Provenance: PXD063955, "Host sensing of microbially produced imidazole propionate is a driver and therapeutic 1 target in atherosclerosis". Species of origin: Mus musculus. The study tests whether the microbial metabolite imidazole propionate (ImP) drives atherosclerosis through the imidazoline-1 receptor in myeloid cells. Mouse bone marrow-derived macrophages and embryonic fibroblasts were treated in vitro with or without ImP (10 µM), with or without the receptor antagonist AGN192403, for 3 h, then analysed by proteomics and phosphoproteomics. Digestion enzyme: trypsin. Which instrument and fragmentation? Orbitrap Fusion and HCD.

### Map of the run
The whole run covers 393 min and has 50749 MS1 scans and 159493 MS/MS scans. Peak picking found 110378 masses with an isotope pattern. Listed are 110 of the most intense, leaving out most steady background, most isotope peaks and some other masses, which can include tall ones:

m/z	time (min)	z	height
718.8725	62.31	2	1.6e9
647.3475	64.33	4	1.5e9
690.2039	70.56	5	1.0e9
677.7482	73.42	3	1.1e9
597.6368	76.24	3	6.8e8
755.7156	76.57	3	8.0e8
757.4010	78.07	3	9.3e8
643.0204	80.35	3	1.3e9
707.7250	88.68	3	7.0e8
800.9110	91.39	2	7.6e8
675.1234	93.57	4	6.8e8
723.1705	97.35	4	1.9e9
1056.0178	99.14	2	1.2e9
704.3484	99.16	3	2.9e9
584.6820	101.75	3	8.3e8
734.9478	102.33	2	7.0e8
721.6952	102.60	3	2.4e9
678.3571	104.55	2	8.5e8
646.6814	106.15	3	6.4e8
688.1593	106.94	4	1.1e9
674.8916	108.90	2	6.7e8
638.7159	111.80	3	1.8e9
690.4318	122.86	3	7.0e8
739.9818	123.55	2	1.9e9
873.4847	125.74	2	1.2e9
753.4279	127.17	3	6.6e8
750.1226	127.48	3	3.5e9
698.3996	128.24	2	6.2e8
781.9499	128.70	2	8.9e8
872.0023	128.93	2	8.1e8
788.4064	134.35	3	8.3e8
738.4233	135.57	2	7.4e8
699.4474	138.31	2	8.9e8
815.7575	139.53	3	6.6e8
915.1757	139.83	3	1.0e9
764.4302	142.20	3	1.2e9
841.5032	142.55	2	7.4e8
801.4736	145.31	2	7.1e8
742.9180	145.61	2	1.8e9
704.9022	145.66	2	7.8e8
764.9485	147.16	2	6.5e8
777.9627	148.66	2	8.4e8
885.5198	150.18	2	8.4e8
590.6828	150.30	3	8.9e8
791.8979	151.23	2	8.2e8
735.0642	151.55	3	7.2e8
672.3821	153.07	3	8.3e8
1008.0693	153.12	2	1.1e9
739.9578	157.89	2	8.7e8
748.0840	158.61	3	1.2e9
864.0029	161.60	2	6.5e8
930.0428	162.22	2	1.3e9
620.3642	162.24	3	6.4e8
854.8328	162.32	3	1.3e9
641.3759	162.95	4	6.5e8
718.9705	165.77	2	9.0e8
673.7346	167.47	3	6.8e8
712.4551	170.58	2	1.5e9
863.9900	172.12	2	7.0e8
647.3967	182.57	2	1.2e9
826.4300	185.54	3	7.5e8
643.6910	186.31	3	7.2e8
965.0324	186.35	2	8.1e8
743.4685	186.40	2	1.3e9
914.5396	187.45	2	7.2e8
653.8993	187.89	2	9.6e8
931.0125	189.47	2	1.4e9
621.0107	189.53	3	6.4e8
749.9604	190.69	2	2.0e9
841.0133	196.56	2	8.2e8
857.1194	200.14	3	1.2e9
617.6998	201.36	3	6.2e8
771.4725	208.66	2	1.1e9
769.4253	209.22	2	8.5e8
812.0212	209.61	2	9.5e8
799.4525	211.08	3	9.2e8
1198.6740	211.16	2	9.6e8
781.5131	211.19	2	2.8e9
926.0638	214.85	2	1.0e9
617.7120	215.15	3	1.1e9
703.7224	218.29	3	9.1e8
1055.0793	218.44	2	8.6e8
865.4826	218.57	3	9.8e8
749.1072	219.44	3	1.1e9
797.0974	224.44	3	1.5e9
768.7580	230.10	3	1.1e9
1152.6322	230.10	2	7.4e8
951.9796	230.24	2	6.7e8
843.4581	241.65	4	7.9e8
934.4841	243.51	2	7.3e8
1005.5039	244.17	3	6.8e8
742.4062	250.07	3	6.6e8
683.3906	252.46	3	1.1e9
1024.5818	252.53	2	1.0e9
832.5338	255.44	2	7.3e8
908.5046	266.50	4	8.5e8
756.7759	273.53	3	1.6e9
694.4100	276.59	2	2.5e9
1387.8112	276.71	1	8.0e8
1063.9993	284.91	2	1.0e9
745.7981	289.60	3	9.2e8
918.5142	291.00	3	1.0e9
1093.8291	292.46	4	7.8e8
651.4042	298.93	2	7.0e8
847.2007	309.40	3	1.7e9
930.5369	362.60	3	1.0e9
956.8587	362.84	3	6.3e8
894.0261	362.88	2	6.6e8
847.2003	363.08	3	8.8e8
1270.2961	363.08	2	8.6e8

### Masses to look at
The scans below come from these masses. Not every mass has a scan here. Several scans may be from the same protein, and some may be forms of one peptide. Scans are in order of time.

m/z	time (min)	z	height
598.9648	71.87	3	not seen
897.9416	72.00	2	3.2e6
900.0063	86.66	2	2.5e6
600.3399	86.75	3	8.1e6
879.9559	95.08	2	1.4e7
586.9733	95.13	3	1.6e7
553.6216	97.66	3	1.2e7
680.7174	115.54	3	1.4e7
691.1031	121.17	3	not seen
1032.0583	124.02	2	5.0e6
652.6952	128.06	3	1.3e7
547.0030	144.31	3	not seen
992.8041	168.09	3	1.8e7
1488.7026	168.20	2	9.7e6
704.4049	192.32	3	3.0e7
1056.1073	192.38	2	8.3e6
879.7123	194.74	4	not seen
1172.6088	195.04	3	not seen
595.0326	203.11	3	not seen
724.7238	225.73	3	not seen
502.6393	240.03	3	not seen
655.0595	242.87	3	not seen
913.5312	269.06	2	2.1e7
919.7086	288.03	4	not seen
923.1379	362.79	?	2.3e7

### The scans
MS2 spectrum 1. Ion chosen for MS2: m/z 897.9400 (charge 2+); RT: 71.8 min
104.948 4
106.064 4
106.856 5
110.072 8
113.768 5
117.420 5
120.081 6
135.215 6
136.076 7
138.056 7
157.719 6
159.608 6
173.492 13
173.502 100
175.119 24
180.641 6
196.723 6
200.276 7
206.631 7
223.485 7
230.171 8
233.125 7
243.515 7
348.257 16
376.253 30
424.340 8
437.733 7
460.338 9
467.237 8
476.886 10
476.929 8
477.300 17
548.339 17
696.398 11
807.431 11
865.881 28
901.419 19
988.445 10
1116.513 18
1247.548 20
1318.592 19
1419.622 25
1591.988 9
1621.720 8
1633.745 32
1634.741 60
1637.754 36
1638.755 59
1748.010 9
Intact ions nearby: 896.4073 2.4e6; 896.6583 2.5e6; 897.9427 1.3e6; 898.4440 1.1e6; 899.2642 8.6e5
Rank 1: (+304.21)-ATAMQSSGSFNYAR (prob. 99%)
Explained peaks: b1 376.253, y13 1419.622, y1 175.119, y11 1247.548, y12 1318.592, y8 901.419, y10 1116.513, b2 477.300, b3 548.339, a1 348.257, b5 807.431, y9 988.445, imm(Y) 136.076, imm(F) 120.081

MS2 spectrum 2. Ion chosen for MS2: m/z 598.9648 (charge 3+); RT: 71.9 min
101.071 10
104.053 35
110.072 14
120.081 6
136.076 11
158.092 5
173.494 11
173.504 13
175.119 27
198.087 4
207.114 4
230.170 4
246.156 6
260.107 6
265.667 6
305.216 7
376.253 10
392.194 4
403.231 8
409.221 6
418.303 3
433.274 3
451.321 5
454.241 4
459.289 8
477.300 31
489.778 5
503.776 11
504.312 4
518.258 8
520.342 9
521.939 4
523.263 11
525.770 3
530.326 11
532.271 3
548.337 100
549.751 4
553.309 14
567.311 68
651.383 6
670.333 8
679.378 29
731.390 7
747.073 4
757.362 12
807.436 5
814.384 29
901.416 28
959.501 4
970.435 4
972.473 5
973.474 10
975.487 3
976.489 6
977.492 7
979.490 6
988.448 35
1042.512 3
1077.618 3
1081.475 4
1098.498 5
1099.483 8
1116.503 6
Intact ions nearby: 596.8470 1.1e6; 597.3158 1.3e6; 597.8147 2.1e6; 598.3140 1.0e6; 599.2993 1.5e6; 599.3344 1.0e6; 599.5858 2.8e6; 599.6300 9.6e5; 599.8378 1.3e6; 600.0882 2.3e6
The same neutral mass as scan 1, in a different charge state and at about the same time. Recurring here: scan 1's b1, b2, b3, b5, y1, y8, y9 and y10.
Rank 1: (+304.21)-ATAMQSSGSFNYAR (prob. 99%)
Explained peaks: b3 548.337, y9 988.448, imm(M) 104.053, b2 477.300, b4 679.378, y7 814.384, y8 901.416, y1 175.119, y6 757.362, imm(Y) 136.076, b3-H2O 530.326, y4 523.263, imm(Q) 101.071, b1 376.253, a3 520.342, y5 670.333, b2-H2O 459.289, y10-NH3 1099.483, tag ion 305.216, a4 651.383, imm(F) 120.081, y10 1116.503, int(MQ) 260.107, y2 246.156, y3 409.221, b5 807.436, y1-NH3 158.092, y10-H2O 1098.498, y10-H2O^2+ 549.751, y9-H2O 970.435, y3-NH3 392.194

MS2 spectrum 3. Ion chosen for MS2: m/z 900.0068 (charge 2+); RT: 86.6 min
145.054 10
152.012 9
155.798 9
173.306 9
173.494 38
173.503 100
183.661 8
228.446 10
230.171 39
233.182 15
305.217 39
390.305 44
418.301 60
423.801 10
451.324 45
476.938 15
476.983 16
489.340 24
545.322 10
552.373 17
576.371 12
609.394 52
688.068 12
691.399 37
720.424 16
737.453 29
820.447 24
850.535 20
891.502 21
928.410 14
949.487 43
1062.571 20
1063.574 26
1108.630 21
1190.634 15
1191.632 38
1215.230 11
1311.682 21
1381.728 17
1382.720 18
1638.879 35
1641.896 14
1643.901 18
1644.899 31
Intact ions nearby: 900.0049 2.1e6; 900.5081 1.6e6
Rank 1: (+304.21)-IASDEEIQGTK(+304.21) (prob. 99%)
Explained peaks: b1 418.301, y3 609.394, y1 451.324, a1 390.305, b6 949.487, tag ion 305.217, b4 691.399, y4 737.453, b7 iso1 1063.574, b2 489.340, b5 820.447, precursor-NH3^2+ 891.502, y7 1108.630, y5 850.535, b7 1062.571, y10 iso1 1382.720, y10 1381.728, y2 552.373, y4-NH3 720.424, b8 1190.634, b3 576.371

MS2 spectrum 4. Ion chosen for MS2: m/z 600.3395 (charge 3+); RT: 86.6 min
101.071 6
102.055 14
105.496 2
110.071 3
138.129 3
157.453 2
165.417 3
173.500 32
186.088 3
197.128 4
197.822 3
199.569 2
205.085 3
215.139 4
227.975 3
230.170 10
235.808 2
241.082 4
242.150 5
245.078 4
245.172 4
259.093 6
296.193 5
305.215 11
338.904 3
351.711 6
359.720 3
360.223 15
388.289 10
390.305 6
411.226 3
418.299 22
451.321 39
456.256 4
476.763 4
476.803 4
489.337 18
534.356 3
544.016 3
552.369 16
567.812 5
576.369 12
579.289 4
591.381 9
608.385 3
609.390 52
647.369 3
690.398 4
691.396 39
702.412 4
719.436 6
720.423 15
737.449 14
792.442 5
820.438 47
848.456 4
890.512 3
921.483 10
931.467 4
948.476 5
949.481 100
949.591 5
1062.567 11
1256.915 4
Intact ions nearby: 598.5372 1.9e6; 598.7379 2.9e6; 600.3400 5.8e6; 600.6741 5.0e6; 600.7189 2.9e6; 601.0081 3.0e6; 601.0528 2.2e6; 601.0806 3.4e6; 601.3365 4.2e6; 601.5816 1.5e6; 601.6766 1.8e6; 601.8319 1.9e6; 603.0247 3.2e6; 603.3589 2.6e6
The same neutral mass as scan 3, in a different charge state and at about the same time. Recurring here: scan 3's b4, b5, b6, b7, y1, y2, y3 and y4.
Rank 1: (+304.21)-IASDEEIQGTK(+304.21) (prob. 99%)
Explained peaks: b6 949.481, y3 609.390, b5 820.438, y1 451.321, b4 691.396, b1 418.299, b2 489.337, y2 552.369, y4-NH3 720.423, y4-H2O^2+ 360.223, y4 737.449, imm(E) 102.055, b3 576.369, tag ion 305.215, b7 1062.567, a6 921.483, y3-H2O 591.381, int(EE) 259.093, a1 390.305, imm(Q) 101.071, y4-H2O 719.436, int(IQ) 242.150, a5 792.442, y3-H2O^2+ 296.193, int(EE-H2O) 241.082, b6-H2O 931.467, int(DE) 245.078, y2-H2O 534.356, int(QG) 186.088

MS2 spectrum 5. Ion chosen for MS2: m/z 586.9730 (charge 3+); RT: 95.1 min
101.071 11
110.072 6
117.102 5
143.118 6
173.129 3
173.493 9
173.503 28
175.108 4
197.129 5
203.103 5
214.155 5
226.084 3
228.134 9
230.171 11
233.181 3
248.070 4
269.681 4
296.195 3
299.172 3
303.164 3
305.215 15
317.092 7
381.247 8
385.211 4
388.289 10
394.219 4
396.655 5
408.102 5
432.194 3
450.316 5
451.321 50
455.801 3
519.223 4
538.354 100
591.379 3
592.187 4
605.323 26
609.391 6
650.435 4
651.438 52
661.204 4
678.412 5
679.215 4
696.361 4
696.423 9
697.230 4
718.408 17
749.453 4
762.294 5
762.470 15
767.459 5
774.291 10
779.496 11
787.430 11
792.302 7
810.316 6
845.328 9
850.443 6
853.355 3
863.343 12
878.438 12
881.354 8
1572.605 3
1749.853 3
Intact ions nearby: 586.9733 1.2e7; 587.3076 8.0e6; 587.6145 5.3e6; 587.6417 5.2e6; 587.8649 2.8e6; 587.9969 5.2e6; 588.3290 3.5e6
Rank 1: TTC(+57.02)SC(+57.02)SLAVQLSK(+304.21) (prob. 99%)
Explained peaks: y2 538.354, y3 651.438, y1 451.321, y4-NH3 762.470, tag ion 305.215, b8-H2O 863.343, imm(Q) 101.071, y4 779.496, int(VQ) 228.134, y4-H2O^2+ 381.247, b8 881.354, b7-H2O 792.302, b7 810.316, b2 203.103, int(C(+57.02)SC(+57.02)) 408.102, int(C(+57.02)S) 248.070, b6-H2O 679.215, b6 697.230, a2 175.108, b5-H2O 592.187, y2^2+ 269.681, int(AVQ) 299.172, int(C(+57.02)SLA) 432.194, a8 853.355

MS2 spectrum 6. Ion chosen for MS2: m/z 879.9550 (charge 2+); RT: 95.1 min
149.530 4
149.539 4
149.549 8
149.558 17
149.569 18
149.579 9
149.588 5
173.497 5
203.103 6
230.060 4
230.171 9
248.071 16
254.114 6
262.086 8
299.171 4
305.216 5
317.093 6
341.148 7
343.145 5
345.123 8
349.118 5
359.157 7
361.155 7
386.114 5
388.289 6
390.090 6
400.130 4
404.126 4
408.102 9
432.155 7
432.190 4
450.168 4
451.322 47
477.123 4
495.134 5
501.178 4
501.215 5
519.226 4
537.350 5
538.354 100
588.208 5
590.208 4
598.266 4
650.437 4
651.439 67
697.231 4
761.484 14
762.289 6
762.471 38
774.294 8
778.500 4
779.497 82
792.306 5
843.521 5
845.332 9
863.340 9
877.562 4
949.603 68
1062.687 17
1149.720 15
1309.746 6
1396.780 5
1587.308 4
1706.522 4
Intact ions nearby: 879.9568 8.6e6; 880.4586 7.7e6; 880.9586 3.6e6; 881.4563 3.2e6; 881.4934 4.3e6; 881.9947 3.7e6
Same neutral mass as scan 5, at another charge and at about the same time. Recurring here: scan 5's b2, b6, y1, y2, y3 and y4.
Rank 1: TTC(+57.02)SC(+57.02)SLAVQLSK(+304.21) (prob. 99%)
Explained peaks: y2 538.354, y4 779.497, y6 949.603, y3 651.439, y1 451.322, y4-NH3 762.471, y7 1062.687, int(C(+57.02)S) 248.071, y8 1149.720, y4-H2O 761.484, b8-H2O 863.340, int(C(+57.02)SC(+57.02)) 408.102, b3-H2O 345.123, int(TC(+57.02)) 262.086, int(C(+57.02)SL) 361.155, b4-H2O 432.155, b2 203.103, y9 1309.746, int(C(+57.02)SC(+57.02)-H2O) 390.090, b7-H2O 792.306, y10 1396.780, tag ion 305.216, int(TC(+57.02)S) 349.118, int(C(+57.02)SC(+57.02)S) 495.134, int(C(+57.02)SL-H2O) 343.145, int(AVQ) 299.171, b6 697.231, int(C(+57.02)S-H2O) 230.060, int(C(+57.02)SLA) 432.190, b4 450.168

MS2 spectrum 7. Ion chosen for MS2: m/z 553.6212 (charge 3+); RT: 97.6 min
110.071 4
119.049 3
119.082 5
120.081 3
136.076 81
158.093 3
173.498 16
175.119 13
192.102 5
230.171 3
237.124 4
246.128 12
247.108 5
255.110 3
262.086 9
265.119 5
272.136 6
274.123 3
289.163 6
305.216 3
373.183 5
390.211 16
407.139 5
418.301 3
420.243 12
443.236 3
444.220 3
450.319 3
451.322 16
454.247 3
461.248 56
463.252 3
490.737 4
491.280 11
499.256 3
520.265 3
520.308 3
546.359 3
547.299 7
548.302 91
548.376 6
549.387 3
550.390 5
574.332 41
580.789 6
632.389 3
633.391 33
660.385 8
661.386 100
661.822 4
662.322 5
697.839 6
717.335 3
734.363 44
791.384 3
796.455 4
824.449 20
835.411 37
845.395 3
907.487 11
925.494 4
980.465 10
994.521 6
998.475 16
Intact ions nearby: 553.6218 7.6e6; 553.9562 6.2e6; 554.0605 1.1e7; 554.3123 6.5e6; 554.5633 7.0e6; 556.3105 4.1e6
Rank 1: (+304.21)-DAGIYTC(+57.02)IATNR (prob. 99%)
Explained peaks: b4 661.386, b3 548.302, imm(Y) 136.076, y4 461.248, y6 734.363, y5 574.332, y7 835.411, a4 633.391, b5 824.449, y3 390.211, y8 998.475, y1 175.119, b1 420.243, int(C(+57.02)I-CO) 246.128, b2 491.280, b6-H2O 907.487, y8-H2O 980.465, int(TC(+57.02)) 262.086, y2 289.163, y2-NH3 272.136, int(YT-H2O) 247.108, y3-NH3 373.183, int(YT) 265.119, int(YT-CO) 237.124, a5 796.455, b6 925.494, y8-H2O^2+ 490.737, y1-NH3 158.093, int(C(+57.02)I) 274.123, tag ion 305.216, y6-NH3 717.335, y4-NH3 444.220, a3 520.308, y4-H2O 443.236

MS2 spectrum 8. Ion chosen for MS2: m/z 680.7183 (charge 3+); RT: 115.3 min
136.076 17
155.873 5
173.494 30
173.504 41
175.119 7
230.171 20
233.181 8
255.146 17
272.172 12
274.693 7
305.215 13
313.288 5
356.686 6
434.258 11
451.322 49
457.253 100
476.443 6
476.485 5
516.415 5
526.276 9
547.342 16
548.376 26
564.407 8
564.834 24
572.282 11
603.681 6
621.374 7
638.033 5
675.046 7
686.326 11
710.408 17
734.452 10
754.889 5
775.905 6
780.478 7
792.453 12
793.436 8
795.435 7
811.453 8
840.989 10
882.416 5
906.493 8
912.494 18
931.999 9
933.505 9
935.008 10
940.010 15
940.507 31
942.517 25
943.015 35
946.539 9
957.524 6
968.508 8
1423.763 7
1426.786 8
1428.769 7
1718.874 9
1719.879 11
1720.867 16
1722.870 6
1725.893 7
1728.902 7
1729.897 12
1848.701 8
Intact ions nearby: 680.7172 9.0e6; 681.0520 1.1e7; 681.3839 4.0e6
Rank 1: (+304.21)-FK(+304.21)EDLLNN(+0.98)GQPR (prob. 99%)
Explained peaks: y4 457.253, b4^2+ 564.834, y8 912.494, y2-NH3 255.146, tag ion 305.215, b8^2+ 792.453, y2 272.172, y5 572.282, y6 686.326, y1 175.119, precursor-NH3^3+ 675.046, b5^2+ 621.374

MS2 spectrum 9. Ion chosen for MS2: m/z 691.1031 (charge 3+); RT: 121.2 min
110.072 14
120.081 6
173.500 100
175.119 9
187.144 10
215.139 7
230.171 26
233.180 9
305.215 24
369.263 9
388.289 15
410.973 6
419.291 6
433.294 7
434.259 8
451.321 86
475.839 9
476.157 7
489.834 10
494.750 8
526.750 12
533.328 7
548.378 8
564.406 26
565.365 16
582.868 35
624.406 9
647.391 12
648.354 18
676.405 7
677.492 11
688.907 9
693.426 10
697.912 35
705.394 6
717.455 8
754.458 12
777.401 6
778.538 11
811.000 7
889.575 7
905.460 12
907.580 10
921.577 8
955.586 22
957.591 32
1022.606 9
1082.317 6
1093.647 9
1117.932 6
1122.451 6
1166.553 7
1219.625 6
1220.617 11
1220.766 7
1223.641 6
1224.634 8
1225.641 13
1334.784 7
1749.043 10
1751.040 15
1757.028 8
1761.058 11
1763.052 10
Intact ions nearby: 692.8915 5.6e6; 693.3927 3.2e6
Rank 1: (+304.21)-K(+304.21)QLADETLLK(+304.21) (prob. 99%)
Explained peaks: y1 451.321, b7^2+ 697.912, b5^2+ 582.868, y2 564.406, tag ion 305.215, b8^2+ 754.458, b6^2+ 647.391, y4 778.538, y3 677.492, b3^2+ 489.834, y5 907.580, b7-H2O^2+ 688.907, b1^2+ 369.263, y6 1022.606, y7 1093.647, y5-H2O 889.575, y9 1334.784, b2^2+ 433.294, b9^2+ 811.000

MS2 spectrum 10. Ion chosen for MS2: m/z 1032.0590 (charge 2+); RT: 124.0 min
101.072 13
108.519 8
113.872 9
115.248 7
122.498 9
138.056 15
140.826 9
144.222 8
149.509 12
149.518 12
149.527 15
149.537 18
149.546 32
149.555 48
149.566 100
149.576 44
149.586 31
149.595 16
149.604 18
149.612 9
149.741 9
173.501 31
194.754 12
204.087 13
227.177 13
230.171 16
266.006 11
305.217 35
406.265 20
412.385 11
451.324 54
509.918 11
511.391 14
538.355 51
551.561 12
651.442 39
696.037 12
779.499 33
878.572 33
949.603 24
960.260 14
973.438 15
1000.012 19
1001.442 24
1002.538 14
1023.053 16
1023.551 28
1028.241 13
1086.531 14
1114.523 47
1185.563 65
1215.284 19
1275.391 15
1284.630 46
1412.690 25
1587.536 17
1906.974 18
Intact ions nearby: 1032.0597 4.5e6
Against scan 5, the neutral mass is about 304.21 Da heavier. The peaks in common include that scan's y1, y2, y3 and y4. Shifted by that mass: that scan's b6 to 1001.442, b7 to 1114.523, b8 to 1185.563.
Rank 1: (+304.21)-TTC(+57.02)SC(+57.02)SLAVQLSK(+304.21) (prob. 99%)
Explained peaks: b8 1185.563, y1 451.324, y2 538.355, b7 1114.523, b9 1284.630, y3 651.442, tag ion 305.217, y4 779.499, y5 878.572, precursor-NH3^2+ 1023.551, b10 1412.690, y6 949.603, b6 1001.442, b1 406.265, precursor-H2O^2+ 1023.053, a7 1086.531, imm(Q) 101.072

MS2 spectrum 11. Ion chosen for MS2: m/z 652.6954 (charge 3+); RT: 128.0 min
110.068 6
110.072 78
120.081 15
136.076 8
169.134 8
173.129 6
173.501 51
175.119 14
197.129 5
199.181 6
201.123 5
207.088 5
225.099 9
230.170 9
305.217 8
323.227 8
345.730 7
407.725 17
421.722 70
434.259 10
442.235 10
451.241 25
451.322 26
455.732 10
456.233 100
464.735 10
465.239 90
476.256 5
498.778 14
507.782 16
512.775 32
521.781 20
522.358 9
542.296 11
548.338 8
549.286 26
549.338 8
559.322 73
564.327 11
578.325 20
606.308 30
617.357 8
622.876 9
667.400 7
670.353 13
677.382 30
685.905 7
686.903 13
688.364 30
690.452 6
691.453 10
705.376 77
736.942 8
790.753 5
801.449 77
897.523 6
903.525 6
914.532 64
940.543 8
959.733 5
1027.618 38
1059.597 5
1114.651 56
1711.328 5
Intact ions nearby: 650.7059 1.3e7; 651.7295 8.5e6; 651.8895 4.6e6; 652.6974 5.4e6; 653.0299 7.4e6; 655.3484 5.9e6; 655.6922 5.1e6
Rank 1: (+304.21)-EN(+0.98)GVHSLIIEPVTSR (prob. 99%)
Explained peaks: b6-H2O^2+ 456.233, b6^2+ 465.239, imm(H) 110.072, y7 801.449, b4 705.376, y5 559.322, b5^2+ 421.722, y8 914.532, y10 1114.651, y9 1027.618, b7-H2O^2+ 512.775, a4 677.382, b3 606.308, y6 688.364, b2 549.286, b8^2+ 578.325, b7^2+ 521.781, y1 175.119, y6-H2O 670.353, y5-NH3 542.296, b1 434.259, int(HS) 225.099, tag ion 305.217, y11-H2O^2+ 617.357, int(PV-CO) 169.134, int(SL-CO) 173.129, int(PV) 197.129, int(HS-H2O) 207.088, int(SL) 201.123

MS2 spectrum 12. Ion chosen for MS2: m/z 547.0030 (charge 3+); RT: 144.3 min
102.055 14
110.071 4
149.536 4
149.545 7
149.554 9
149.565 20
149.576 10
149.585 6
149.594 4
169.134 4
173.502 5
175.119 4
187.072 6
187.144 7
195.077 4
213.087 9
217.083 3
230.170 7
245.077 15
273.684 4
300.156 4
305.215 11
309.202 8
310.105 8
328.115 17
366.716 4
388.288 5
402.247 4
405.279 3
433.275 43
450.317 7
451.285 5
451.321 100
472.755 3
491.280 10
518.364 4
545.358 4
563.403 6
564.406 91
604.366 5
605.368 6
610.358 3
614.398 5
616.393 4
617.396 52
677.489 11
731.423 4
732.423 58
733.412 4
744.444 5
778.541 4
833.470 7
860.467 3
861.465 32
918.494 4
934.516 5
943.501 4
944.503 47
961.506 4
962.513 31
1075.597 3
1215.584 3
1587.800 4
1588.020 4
Relative to scan 9, this peptide measures about 432.30 Da lighter. Shared peaks include scan 9's y1, y2, y3 and y4.
Rank 1: (+304.21)-QLADETLLK(+304.21) (prob. 99%)
Explained peaks: y1 451.321, y2 564.406, b4 732.423, b3 617.396, b6-H2O 944.503, b1 433.275, b5 861.465, b6 962.513, int(DE) 245.077, imm(E) 102.055, tag ion 305.215, y3 677.489, a5 833.470, int(AD) 187.072, a6 934.516, a2 518.364, y4 778.541, int(LAD) 300.156, int(DE-CO) 217.083, a1 405.279, b7 1075.597
Likely also present: (+304.21)-EGIEC(+57.02)EVINLR/3 at m/z 545.96, with y1 175.119, y3 402.247, b2 491.280, b3 604.366, y5 614.398, b4 733.412

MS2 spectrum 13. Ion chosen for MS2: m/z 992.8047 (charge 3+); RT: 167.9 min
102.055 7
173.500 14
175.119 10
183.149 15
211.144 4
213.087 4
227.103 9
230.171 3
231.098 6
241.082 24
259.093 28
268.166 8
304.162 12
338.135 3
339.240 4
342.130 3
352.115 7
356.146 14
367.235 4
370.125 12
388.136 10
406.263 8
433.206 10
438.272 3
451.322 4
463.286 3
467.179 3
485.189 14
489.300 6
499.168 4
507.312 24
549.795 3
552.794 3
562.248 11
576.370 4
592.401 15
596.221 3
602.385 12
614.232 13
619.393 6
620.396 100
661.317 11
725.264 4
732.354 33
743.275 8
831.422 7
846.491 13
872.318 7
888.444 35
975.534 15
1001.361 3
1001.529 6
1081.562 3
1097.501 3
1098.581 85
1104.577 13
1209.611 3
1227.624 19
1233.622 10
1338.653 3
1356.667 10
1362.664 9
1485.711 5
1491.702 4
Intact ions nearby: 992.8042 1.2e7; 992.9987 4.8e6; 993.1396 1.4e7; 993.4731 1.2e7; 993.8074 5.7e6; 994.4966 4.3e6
Rank 1: (+304.21)-TTIPEEEEEEEEEPIGVAVEEER (prob. 99%)
Explained peaks: b3 620.396, y10 1098.581, y8 888.444, y6 732.354, int(EE) 259.093, int(EE-H2O) 241.082, b2 507.312, y11 1227.624, a3 592.401, int(IP-CO) 183.149, b6 975.534, int(PEE) 356.146, int(PEEE) 485.189, b5 846.491, b7 1104.577, int(PEEEE) 614.232, int(EEE-H2O) 370.125, b3-H2O 602.385, y2 304.162, y4 562.248, y5 661.317, b8 1233.622, y1 175.119, y12 1356.667, int(EEE) 388.136, y3 433.206, int(PE) 227.103, b9 1362.664, int(PIG) 268.166, int(PEEEEE) 743.275, b1 406.263, y7 831.422, imm(E) 102.055, y9 1001.529, b2-H2O 489.300, int(EE-CO) 231.098, y13 1485.711, b10 1491.702, int(IP) 211.144, int(PIGV) 367.235, y11-H2O 1209.611, y10^2+ 549.795, y10-NH3 1081.562, int(PIGVA) 438.272, y12-H2O 1338.653, int(PEE-H2O) 338.135

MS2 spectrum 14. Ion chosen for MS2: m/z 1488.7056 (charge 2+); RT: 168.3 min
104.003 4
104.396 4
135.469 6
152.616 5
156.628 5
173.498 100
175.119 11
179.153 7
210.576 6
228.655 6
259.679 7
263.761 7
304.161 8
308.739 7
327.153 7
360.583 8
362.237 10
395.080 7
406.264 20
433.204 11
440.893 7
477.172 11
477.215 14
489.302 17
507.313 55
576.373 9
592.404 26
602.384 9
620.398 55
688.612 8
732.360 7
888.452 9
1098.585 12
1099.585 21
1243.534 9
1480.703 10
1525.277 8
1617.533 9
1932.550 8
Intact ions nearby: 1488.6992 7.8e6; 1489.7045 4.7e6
Same neutral mass as scan 13, in a different charge state and at about the same time. The peaks in common include scan 13's b2, b3, y1, y2, y3, y6, y8 and y10.
Rank 1: (+304.21)-TTIPEEEEEEEEEPIGVAVEEER (prob. 90%)
Explained peaks: b3 620.398, b2 507.313, a3 592.404, b1 406.264, b2-H2O 489.302, y10 1098.585, y3 433.204, y1 175.119, b3-H2O 602.384, y8 888.452, y2 304.161, y6 732.360

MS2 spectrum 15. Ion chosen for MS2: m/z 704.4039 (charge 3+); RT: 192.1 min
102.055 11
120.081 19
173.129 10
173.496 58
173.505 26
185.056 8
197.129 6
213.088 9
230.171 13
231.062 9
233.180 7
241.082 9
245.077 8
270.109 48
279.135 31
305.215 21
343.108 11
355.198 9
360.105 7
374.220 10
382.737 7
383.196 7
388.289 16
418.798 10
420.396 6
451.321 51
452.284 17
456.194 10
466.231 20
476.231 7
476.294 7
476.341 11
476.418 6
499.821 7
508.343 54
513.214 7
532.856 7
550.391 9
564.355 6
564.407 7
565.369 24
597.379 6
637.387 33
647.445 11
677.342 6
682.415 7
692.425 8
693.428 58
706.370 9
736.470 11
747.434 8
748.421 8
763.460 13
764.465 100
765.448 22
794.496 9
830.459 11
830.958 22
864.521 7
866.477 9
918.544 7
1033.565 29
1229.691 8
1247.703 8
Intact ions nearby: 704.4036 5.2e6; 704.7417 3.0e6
Rank 1: (+304.21)-FLQAPGDLTVQEGK(+304.21) (prob. 99%)
Explained peaks: b4 764.465, b3 693.428, y2 508.343, y1 451.321, int(PGD) 270.109, y3 637.387, b7 1033.565, b2 565.369, y4 765.448, tag ion 305.215, imm(F) 120.081, b1 452.284, a4 736.470, imm(E) 102.055, y4-H2O^2+ 374.220, y4-NH3 748.421, b9-H2O 1229.691, b9 1247.703, b4-NH3 747.434, y5 864.521, b6 918.544, int(PGDL) 383.196

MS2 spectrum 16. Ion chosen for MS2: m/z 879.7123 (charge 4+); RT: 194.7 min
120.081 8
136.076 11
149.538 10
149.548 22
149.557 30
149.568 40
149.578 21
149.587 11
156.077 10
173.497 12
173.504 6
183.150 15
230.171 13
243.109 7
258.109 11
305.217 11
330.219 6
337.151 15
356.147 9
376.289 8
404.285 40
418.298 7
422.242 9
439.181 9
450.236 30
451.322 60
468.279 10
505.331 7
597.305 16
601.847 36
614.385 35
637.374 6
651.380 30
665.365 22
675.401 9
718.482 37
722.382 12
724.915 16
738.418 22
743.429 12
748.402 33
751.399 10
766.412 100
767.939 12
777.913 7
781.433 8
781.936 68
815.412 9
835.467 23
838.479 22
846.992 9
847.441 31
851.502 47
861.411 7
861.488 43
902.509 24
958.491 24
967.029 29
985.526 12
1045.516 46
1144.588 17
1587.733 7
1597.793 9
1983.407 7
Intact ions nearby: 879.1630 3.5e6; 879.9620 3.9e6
Rank 1: (+304.21)-RLLGADSANVFNIQEPEETAANQEYK(+304.21) (prob. 90%)
Explained peaks: b12^2+ 781.936, y1 451.322, b9^2+ 601.847, y2 614.385, b10^2+ 651.380, b15^2+ 967.029, b14^2+ 902.509, b13^2+ 838.479, b11^2+ 724.915, y3 743.429, y5 985.526, tag ion 305.217, imm(Y) 136.076, int(EPE) 356.147, imm(F) 120.081

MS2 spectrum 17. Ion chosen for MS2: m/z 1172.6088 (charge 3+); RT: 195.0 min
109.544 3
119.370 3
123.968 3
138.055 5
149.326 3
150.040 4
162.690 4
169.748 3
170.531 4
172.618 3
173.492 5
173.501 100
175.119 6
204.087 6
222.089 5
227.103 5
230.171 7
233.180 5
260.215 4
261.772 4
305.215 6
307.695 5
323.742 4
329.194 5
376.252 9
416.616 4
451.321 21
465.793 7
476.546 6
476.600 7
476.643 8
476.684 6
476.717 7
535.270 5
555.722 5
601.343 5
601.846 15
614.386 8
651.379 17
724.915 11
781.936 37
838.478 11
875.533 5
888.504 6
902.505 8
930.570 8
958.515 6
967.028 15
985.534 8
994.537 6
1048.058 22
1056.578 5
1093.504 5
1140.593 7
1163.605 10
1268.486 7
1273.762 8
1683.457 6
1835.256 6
The same neutral mass as scan 16, at another charge and at about the same time. The peaks in common include that scan's b11^2+, b12^2+, b13^2+, b14^2+, b15^2+, y1, y2 and y5.
Rank 1: (+304.21)-RLLGADSANVFNIQEPEETAANQEYK(+304.21) (prob. 90%)
Explained peaks: b12^2+ 781.936, y1 451.321, b10^2+ 651.379, b9^2+ 601.846, b15^2+ 967.028, b13^2+ 838.478, b11^2+ 724.915, b6 930.570, y5 985.534, y2 614.386, b14^2+ 902.505, b6^2+ 465.793, b15-NH3^2+ 958.515, tag ion 305.215, y2^2+ 307.695

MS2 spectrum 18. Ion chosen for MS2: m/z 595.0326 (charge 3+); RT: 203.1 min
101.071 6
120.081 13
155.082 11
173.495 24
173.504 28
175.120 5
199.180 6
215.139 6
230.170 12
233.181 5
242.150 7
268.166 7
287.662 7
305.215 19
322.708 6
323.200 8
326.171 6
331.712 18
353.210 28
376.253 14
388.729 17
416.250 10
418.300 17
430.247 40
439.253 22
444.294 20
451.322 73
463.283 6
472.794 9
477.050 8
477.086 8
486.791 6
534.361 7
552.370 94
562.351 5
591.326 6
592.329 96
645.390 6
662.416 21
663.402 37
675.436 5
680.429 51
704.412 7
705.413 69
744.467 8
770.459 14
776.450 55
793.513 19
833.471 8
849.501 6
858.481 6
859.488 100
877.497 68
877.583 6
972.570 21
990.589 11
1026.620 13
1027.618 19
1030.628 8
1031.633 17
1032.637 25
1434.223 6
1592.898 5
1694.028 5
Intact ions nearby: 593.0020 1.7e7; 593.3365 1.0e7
Rank 1: (+304.21)-ASELATLIQTK(+304.21) (prob. 99%)
Explained peaks: b6-H2O 859.488, b3 592.329, y2 552.370, y1 451.322, b4 705.413, b6 877.497, b5 776.450, y3 680.429, y3-NH3 663.402, y3-H2O 662.416, b7-H2O 972.570, y4 793.513, tag ion 305.215, y3-H2O^2+ 331.712, b1 376.253, b7 990.589, int(IQ) 242.150, y2-H2O 534.361, b2 463.283, int(TL) 215.139, a6 849.501, imm(Q) 101.071

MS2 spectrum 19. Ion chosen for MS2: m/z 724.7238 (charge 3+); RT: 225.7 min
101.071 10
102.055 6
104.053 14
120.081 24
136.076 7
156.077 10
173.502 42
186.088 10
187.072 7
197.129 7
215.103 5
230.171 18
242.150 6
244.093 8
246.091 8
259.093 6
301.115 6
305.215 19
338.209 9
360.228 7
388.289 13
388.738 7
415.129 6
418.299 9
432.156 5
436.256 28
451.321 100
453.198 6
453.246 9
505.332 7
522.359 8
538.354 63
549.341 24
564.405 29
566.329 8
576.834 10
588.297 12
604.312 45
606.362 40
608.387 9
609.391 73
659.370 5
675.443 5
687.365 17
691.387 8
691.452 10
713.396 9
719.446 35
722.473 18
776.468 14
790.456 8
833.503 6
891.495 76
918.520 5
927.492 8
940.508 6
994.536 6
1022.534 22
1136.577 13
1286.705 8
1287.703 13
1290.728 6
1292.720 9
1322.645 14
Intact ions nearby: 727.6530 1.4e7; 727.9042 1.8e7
Rank 1: (+304.21)-MLGLGDMNADQLASK(+304.21) (prob. 99%)
Explained peaks: y1 451.321, b6 891.495, y3 609.391, y2 538.354, b3 606.362, b4 719.446, b1 436.256, b2 549.341, b7 1022.534, tag ion 305.215, y4 722.473, imm(M) 104.053, b10 1322.645, b5 776.468, b8 1136.577, a4 691.452, int(NA) 186.088, imm(Q) 101.071, int(DQ) 244.093, int(MN) 246.091, int(AD) 187.072, int(NAD) 301.115, int(QL) 242.150, y5-NH3 833.503, a7 994.536, int(DMNA) 432.156

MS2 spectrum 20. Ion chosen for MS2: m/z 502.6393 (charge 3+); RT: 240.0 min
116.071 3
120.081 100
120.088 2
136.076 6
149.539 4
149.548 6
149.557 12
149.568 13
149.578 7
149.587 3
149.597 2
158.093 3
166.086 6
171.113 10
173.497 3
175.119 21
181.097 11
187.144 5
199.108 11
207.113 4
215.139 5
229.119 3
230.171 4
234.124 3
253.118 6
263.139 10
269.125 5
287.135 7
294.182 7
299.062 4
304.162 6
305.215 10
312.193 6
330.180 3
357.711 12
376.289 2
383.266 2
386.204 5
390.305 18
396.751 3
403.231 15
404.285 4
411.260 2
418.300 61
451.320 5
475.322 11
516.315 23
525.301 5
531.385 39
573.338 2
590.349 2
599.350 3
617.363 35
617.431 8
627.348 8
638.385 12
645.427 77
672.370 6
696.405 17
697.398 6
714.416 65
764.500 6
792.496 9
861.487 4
Rank 1: (+304.21)-LLNFPTIVER (prob. 99%)
Explained peaks: imm(F) 120.081, b3 645.427, y6 714.416, b1 418.300, b2 531.385, y5 617.363, y4 516.315, y1 175.119, a1 390.305, y6-H2O 696.405, y3 403.231, y6^2+ 357.711, int(PT) 199.108, int(PT-H2O) 181.097, int(PT-CO) 171.113, tag ion 305.215, b4 792.496, a3 617.431, int(PTI-H2O) 294.182, y2-NH3 287.135, int(PTI) 312.193, a4 764.500, y2 304.162, y3-NH3 386.204, int(TI-CO) 187.144, int(TI) 215.139, y7 861.487, y1-NH3 158.093, int(VE) 229.119, y5-H2O 599.350, int(PTIV) 411.260

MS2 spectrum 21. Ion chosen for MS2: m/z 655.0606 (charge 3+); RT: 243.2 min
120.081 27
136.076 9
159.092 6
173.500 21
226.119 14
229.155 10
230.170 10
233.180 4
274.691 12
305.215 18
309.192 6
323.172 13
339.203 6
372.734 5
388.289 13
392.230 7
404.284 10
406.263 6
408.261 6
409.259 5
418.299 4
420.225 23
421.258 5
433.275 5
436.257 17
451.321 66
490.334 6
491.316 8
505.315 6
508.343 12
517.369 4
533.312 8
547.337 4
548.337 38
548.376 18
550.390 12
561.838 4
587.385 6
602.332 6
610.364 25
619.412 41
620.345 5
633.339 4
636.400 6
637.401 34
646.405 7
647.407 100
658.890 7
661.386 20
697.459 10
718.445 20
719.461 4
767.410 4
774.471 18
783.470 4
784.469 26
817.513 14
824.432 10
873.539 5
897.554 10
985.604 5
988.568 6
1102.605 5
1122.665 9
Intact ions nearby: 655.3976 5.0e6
Rank 1: (+304.21)-VSGVPPPQIFWK(+304.21) (prob. 99%)
Explained peaks: b4 647.407, y1 451.321, a4 619.412, b3 548.337, y2 637.401, imm(F) 120.081, y3 784.469, y7^2+ 610.364, int(PPPQ) 420.225, tag ion 305.215, int(PPQI) 436.257, int(PQ) 226.119, int(PPQ) 323.172, b1 404.284, y4 897.554, y6 1122.665, int(PPPQI) 533.312, b2 491.316, y8^2+ 658.890, imm(W) 159.092, int(PQI) 339.203, y6^2+ 561.838

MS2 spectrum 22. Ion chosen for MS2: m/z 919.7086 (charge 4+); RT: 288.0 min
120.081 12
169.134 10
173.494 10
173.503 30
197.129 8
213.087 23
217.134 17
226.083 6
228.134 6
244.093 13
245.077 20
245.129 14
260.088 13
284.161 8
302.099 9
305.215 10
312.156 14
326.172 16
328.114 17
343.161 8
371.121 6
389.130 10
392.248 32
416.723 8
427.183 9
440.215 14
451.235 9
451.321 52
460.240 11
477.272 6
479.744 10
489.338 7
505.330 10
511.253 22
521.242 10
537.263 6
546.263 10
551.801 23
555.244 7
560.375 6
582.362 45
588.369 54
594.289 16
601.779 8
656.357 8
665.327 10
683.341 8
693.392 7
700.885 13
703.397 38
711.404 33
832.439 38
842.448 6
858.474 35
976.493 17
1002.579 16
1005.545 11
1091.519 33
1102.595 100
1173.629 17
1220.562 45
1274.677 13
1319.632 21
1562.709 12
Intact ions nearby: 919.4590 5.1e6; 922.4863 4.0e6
Rank 1: (+304.21)-SPVDESGDEVQDP(+15.99)DVPVENATAPFFEMK(+304.21) via the M+2 peak (prob. 45%) / (+304.21)-SPVDESGDEVQDPDVP(+15.99)VENATAPFFEMK(+304.21) via the M+2 peak (prob. 45%)
Explained peaks (best match): y6 1102.595, b3 588.369, y1 451.321, y2 582.362, b9 1220.562, b4 703.397, b5 832.439, y4 858.474, b8 1091.519, y3 711.404, b1 392.248, y6^2+ 551.801, int(PVENA) 511.253, b10 1319.632, int(DE) 245.077, int(PF-CO) 217.134, b7 976.493, y7 1173.629, int(PVE) 326.172, int(PVD) 312.156, int(PVEN) 440.215, int(PF) 245.129, int(SGD) 260.088, y8 1274.677, int(QD) 244.093, imm(F) 120.081, b12 1562.709, y5 1005.545, int(PV-CO) 169.134, int(PFFE) 521.242, tag ion 305.215, int(DESG) 389.130, int(GDE) 302.099, int(VQD) 343.161, int(PV) 197.129, y3-H2O 693.392, int(VQ) 228.134, a3 560.375

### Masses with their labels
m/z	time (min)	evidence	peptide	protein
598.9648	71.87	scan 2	(+304.21)-ATAMQSSGSFNYAR	Palld
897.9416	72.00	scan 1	(+304.21)-ATAMQSSGSFNYAR	Palld
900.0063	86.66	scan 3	(+304.21)-IASDEEIQGTK(+304.21)	Palld
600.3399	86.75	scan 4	(+304.21)-IASDEEIQGTK(+304.21)	Palld
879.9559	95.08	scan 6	TTC(+57.02)SC(+57.02)SLAVQLSK(+304.21)	Get3
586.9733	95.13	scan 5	TTC(+57.02)SC(+57.02)SLAVQLSK(+304.21)	Get3
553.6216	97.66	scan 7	(+304.21)-DAGIYTC(+57.02)IATNR	Palld
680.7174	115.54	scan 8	(+304.21)-FK(+304.21)EDLLNN(+0.98)GQPR	Palld
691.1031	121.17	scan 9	(+304.21)-K(+304.21)QLADETLLK(+304.21)	Lmnb1
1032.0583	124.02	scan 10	(+304.21)-TTC(+57.02)SC(+57.02)SLAVQLSK(+304.21)	Get3
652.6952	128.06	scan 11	(+304.21)-EN(+0.98)GVHSLIIEPVTSR	Palld
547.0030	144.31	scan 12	(+304.21)-QLADETLLK(+304.21)	Lmnb1
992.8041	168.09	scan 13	(+304.21)-TTIPEEEEEEEEEPIGVAVEEER	Lmnb1
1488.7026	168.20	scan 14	(+304.21)-TTIPEEEEEEEEEPIGVAVEEER	Lmnb1
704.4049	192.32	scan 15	(+304.21)-FLQAPGDLTVQEGK(+304.21)	Palld
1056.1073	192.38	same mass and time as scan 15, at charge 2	(+304.21)-FLQAPGDLTVQEGK(+304.21)	Palld
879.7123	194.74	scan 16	(+304.21)-RLLGADSANVFNIQEPEETAANQEYK(+304.21)	a variant or close relative of Palld
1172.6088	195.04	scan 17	(+304.21)-RLLGADSANVFNIQEPEETAANQEYK(+304.21)	a variant or close relative of Palld
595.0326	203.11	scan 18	(+304.21)-ASELATLIQTK(+304.21)	Svil
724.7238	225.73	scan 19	(+304.21)-MLGLGDMNADQLASK(+304.21)	Get3
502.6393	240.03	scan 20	(+304.21)-LLNFPTIVER	Get3
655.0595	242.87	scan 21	(+304.21)-VSGVPPPQIFWK(+304.21)	Palld
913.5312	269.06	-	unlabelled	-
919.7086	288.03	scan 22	(+304.21)-SPVDESGDEVQDP(+15.99)DVPVENATAPFFEMK(+304.21) via the M+2 peak (site uncertain)	Palld
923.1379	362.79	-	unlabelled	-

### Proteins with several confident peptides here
- Scans 1, 2, 3, 4, 7, 8, 11, 15, 16, 17, 21 and 22: 9 peptides of Palladin (Palld, Q9ET54) or of its close relatives.
- Scans 5, 6, 10, 19 and 20: 3 peptides of ATPase GET3 (Get3, O54984). These scans cover residues 51-63, 176-185 and 207-221 of its 348 residues.
- Scans 9, 12, 13 and 14: 3 peptides of Lamin-B1 (Lmnb1, P14733). These scans cover residues 183-192 and 549-571 of its 588 residues.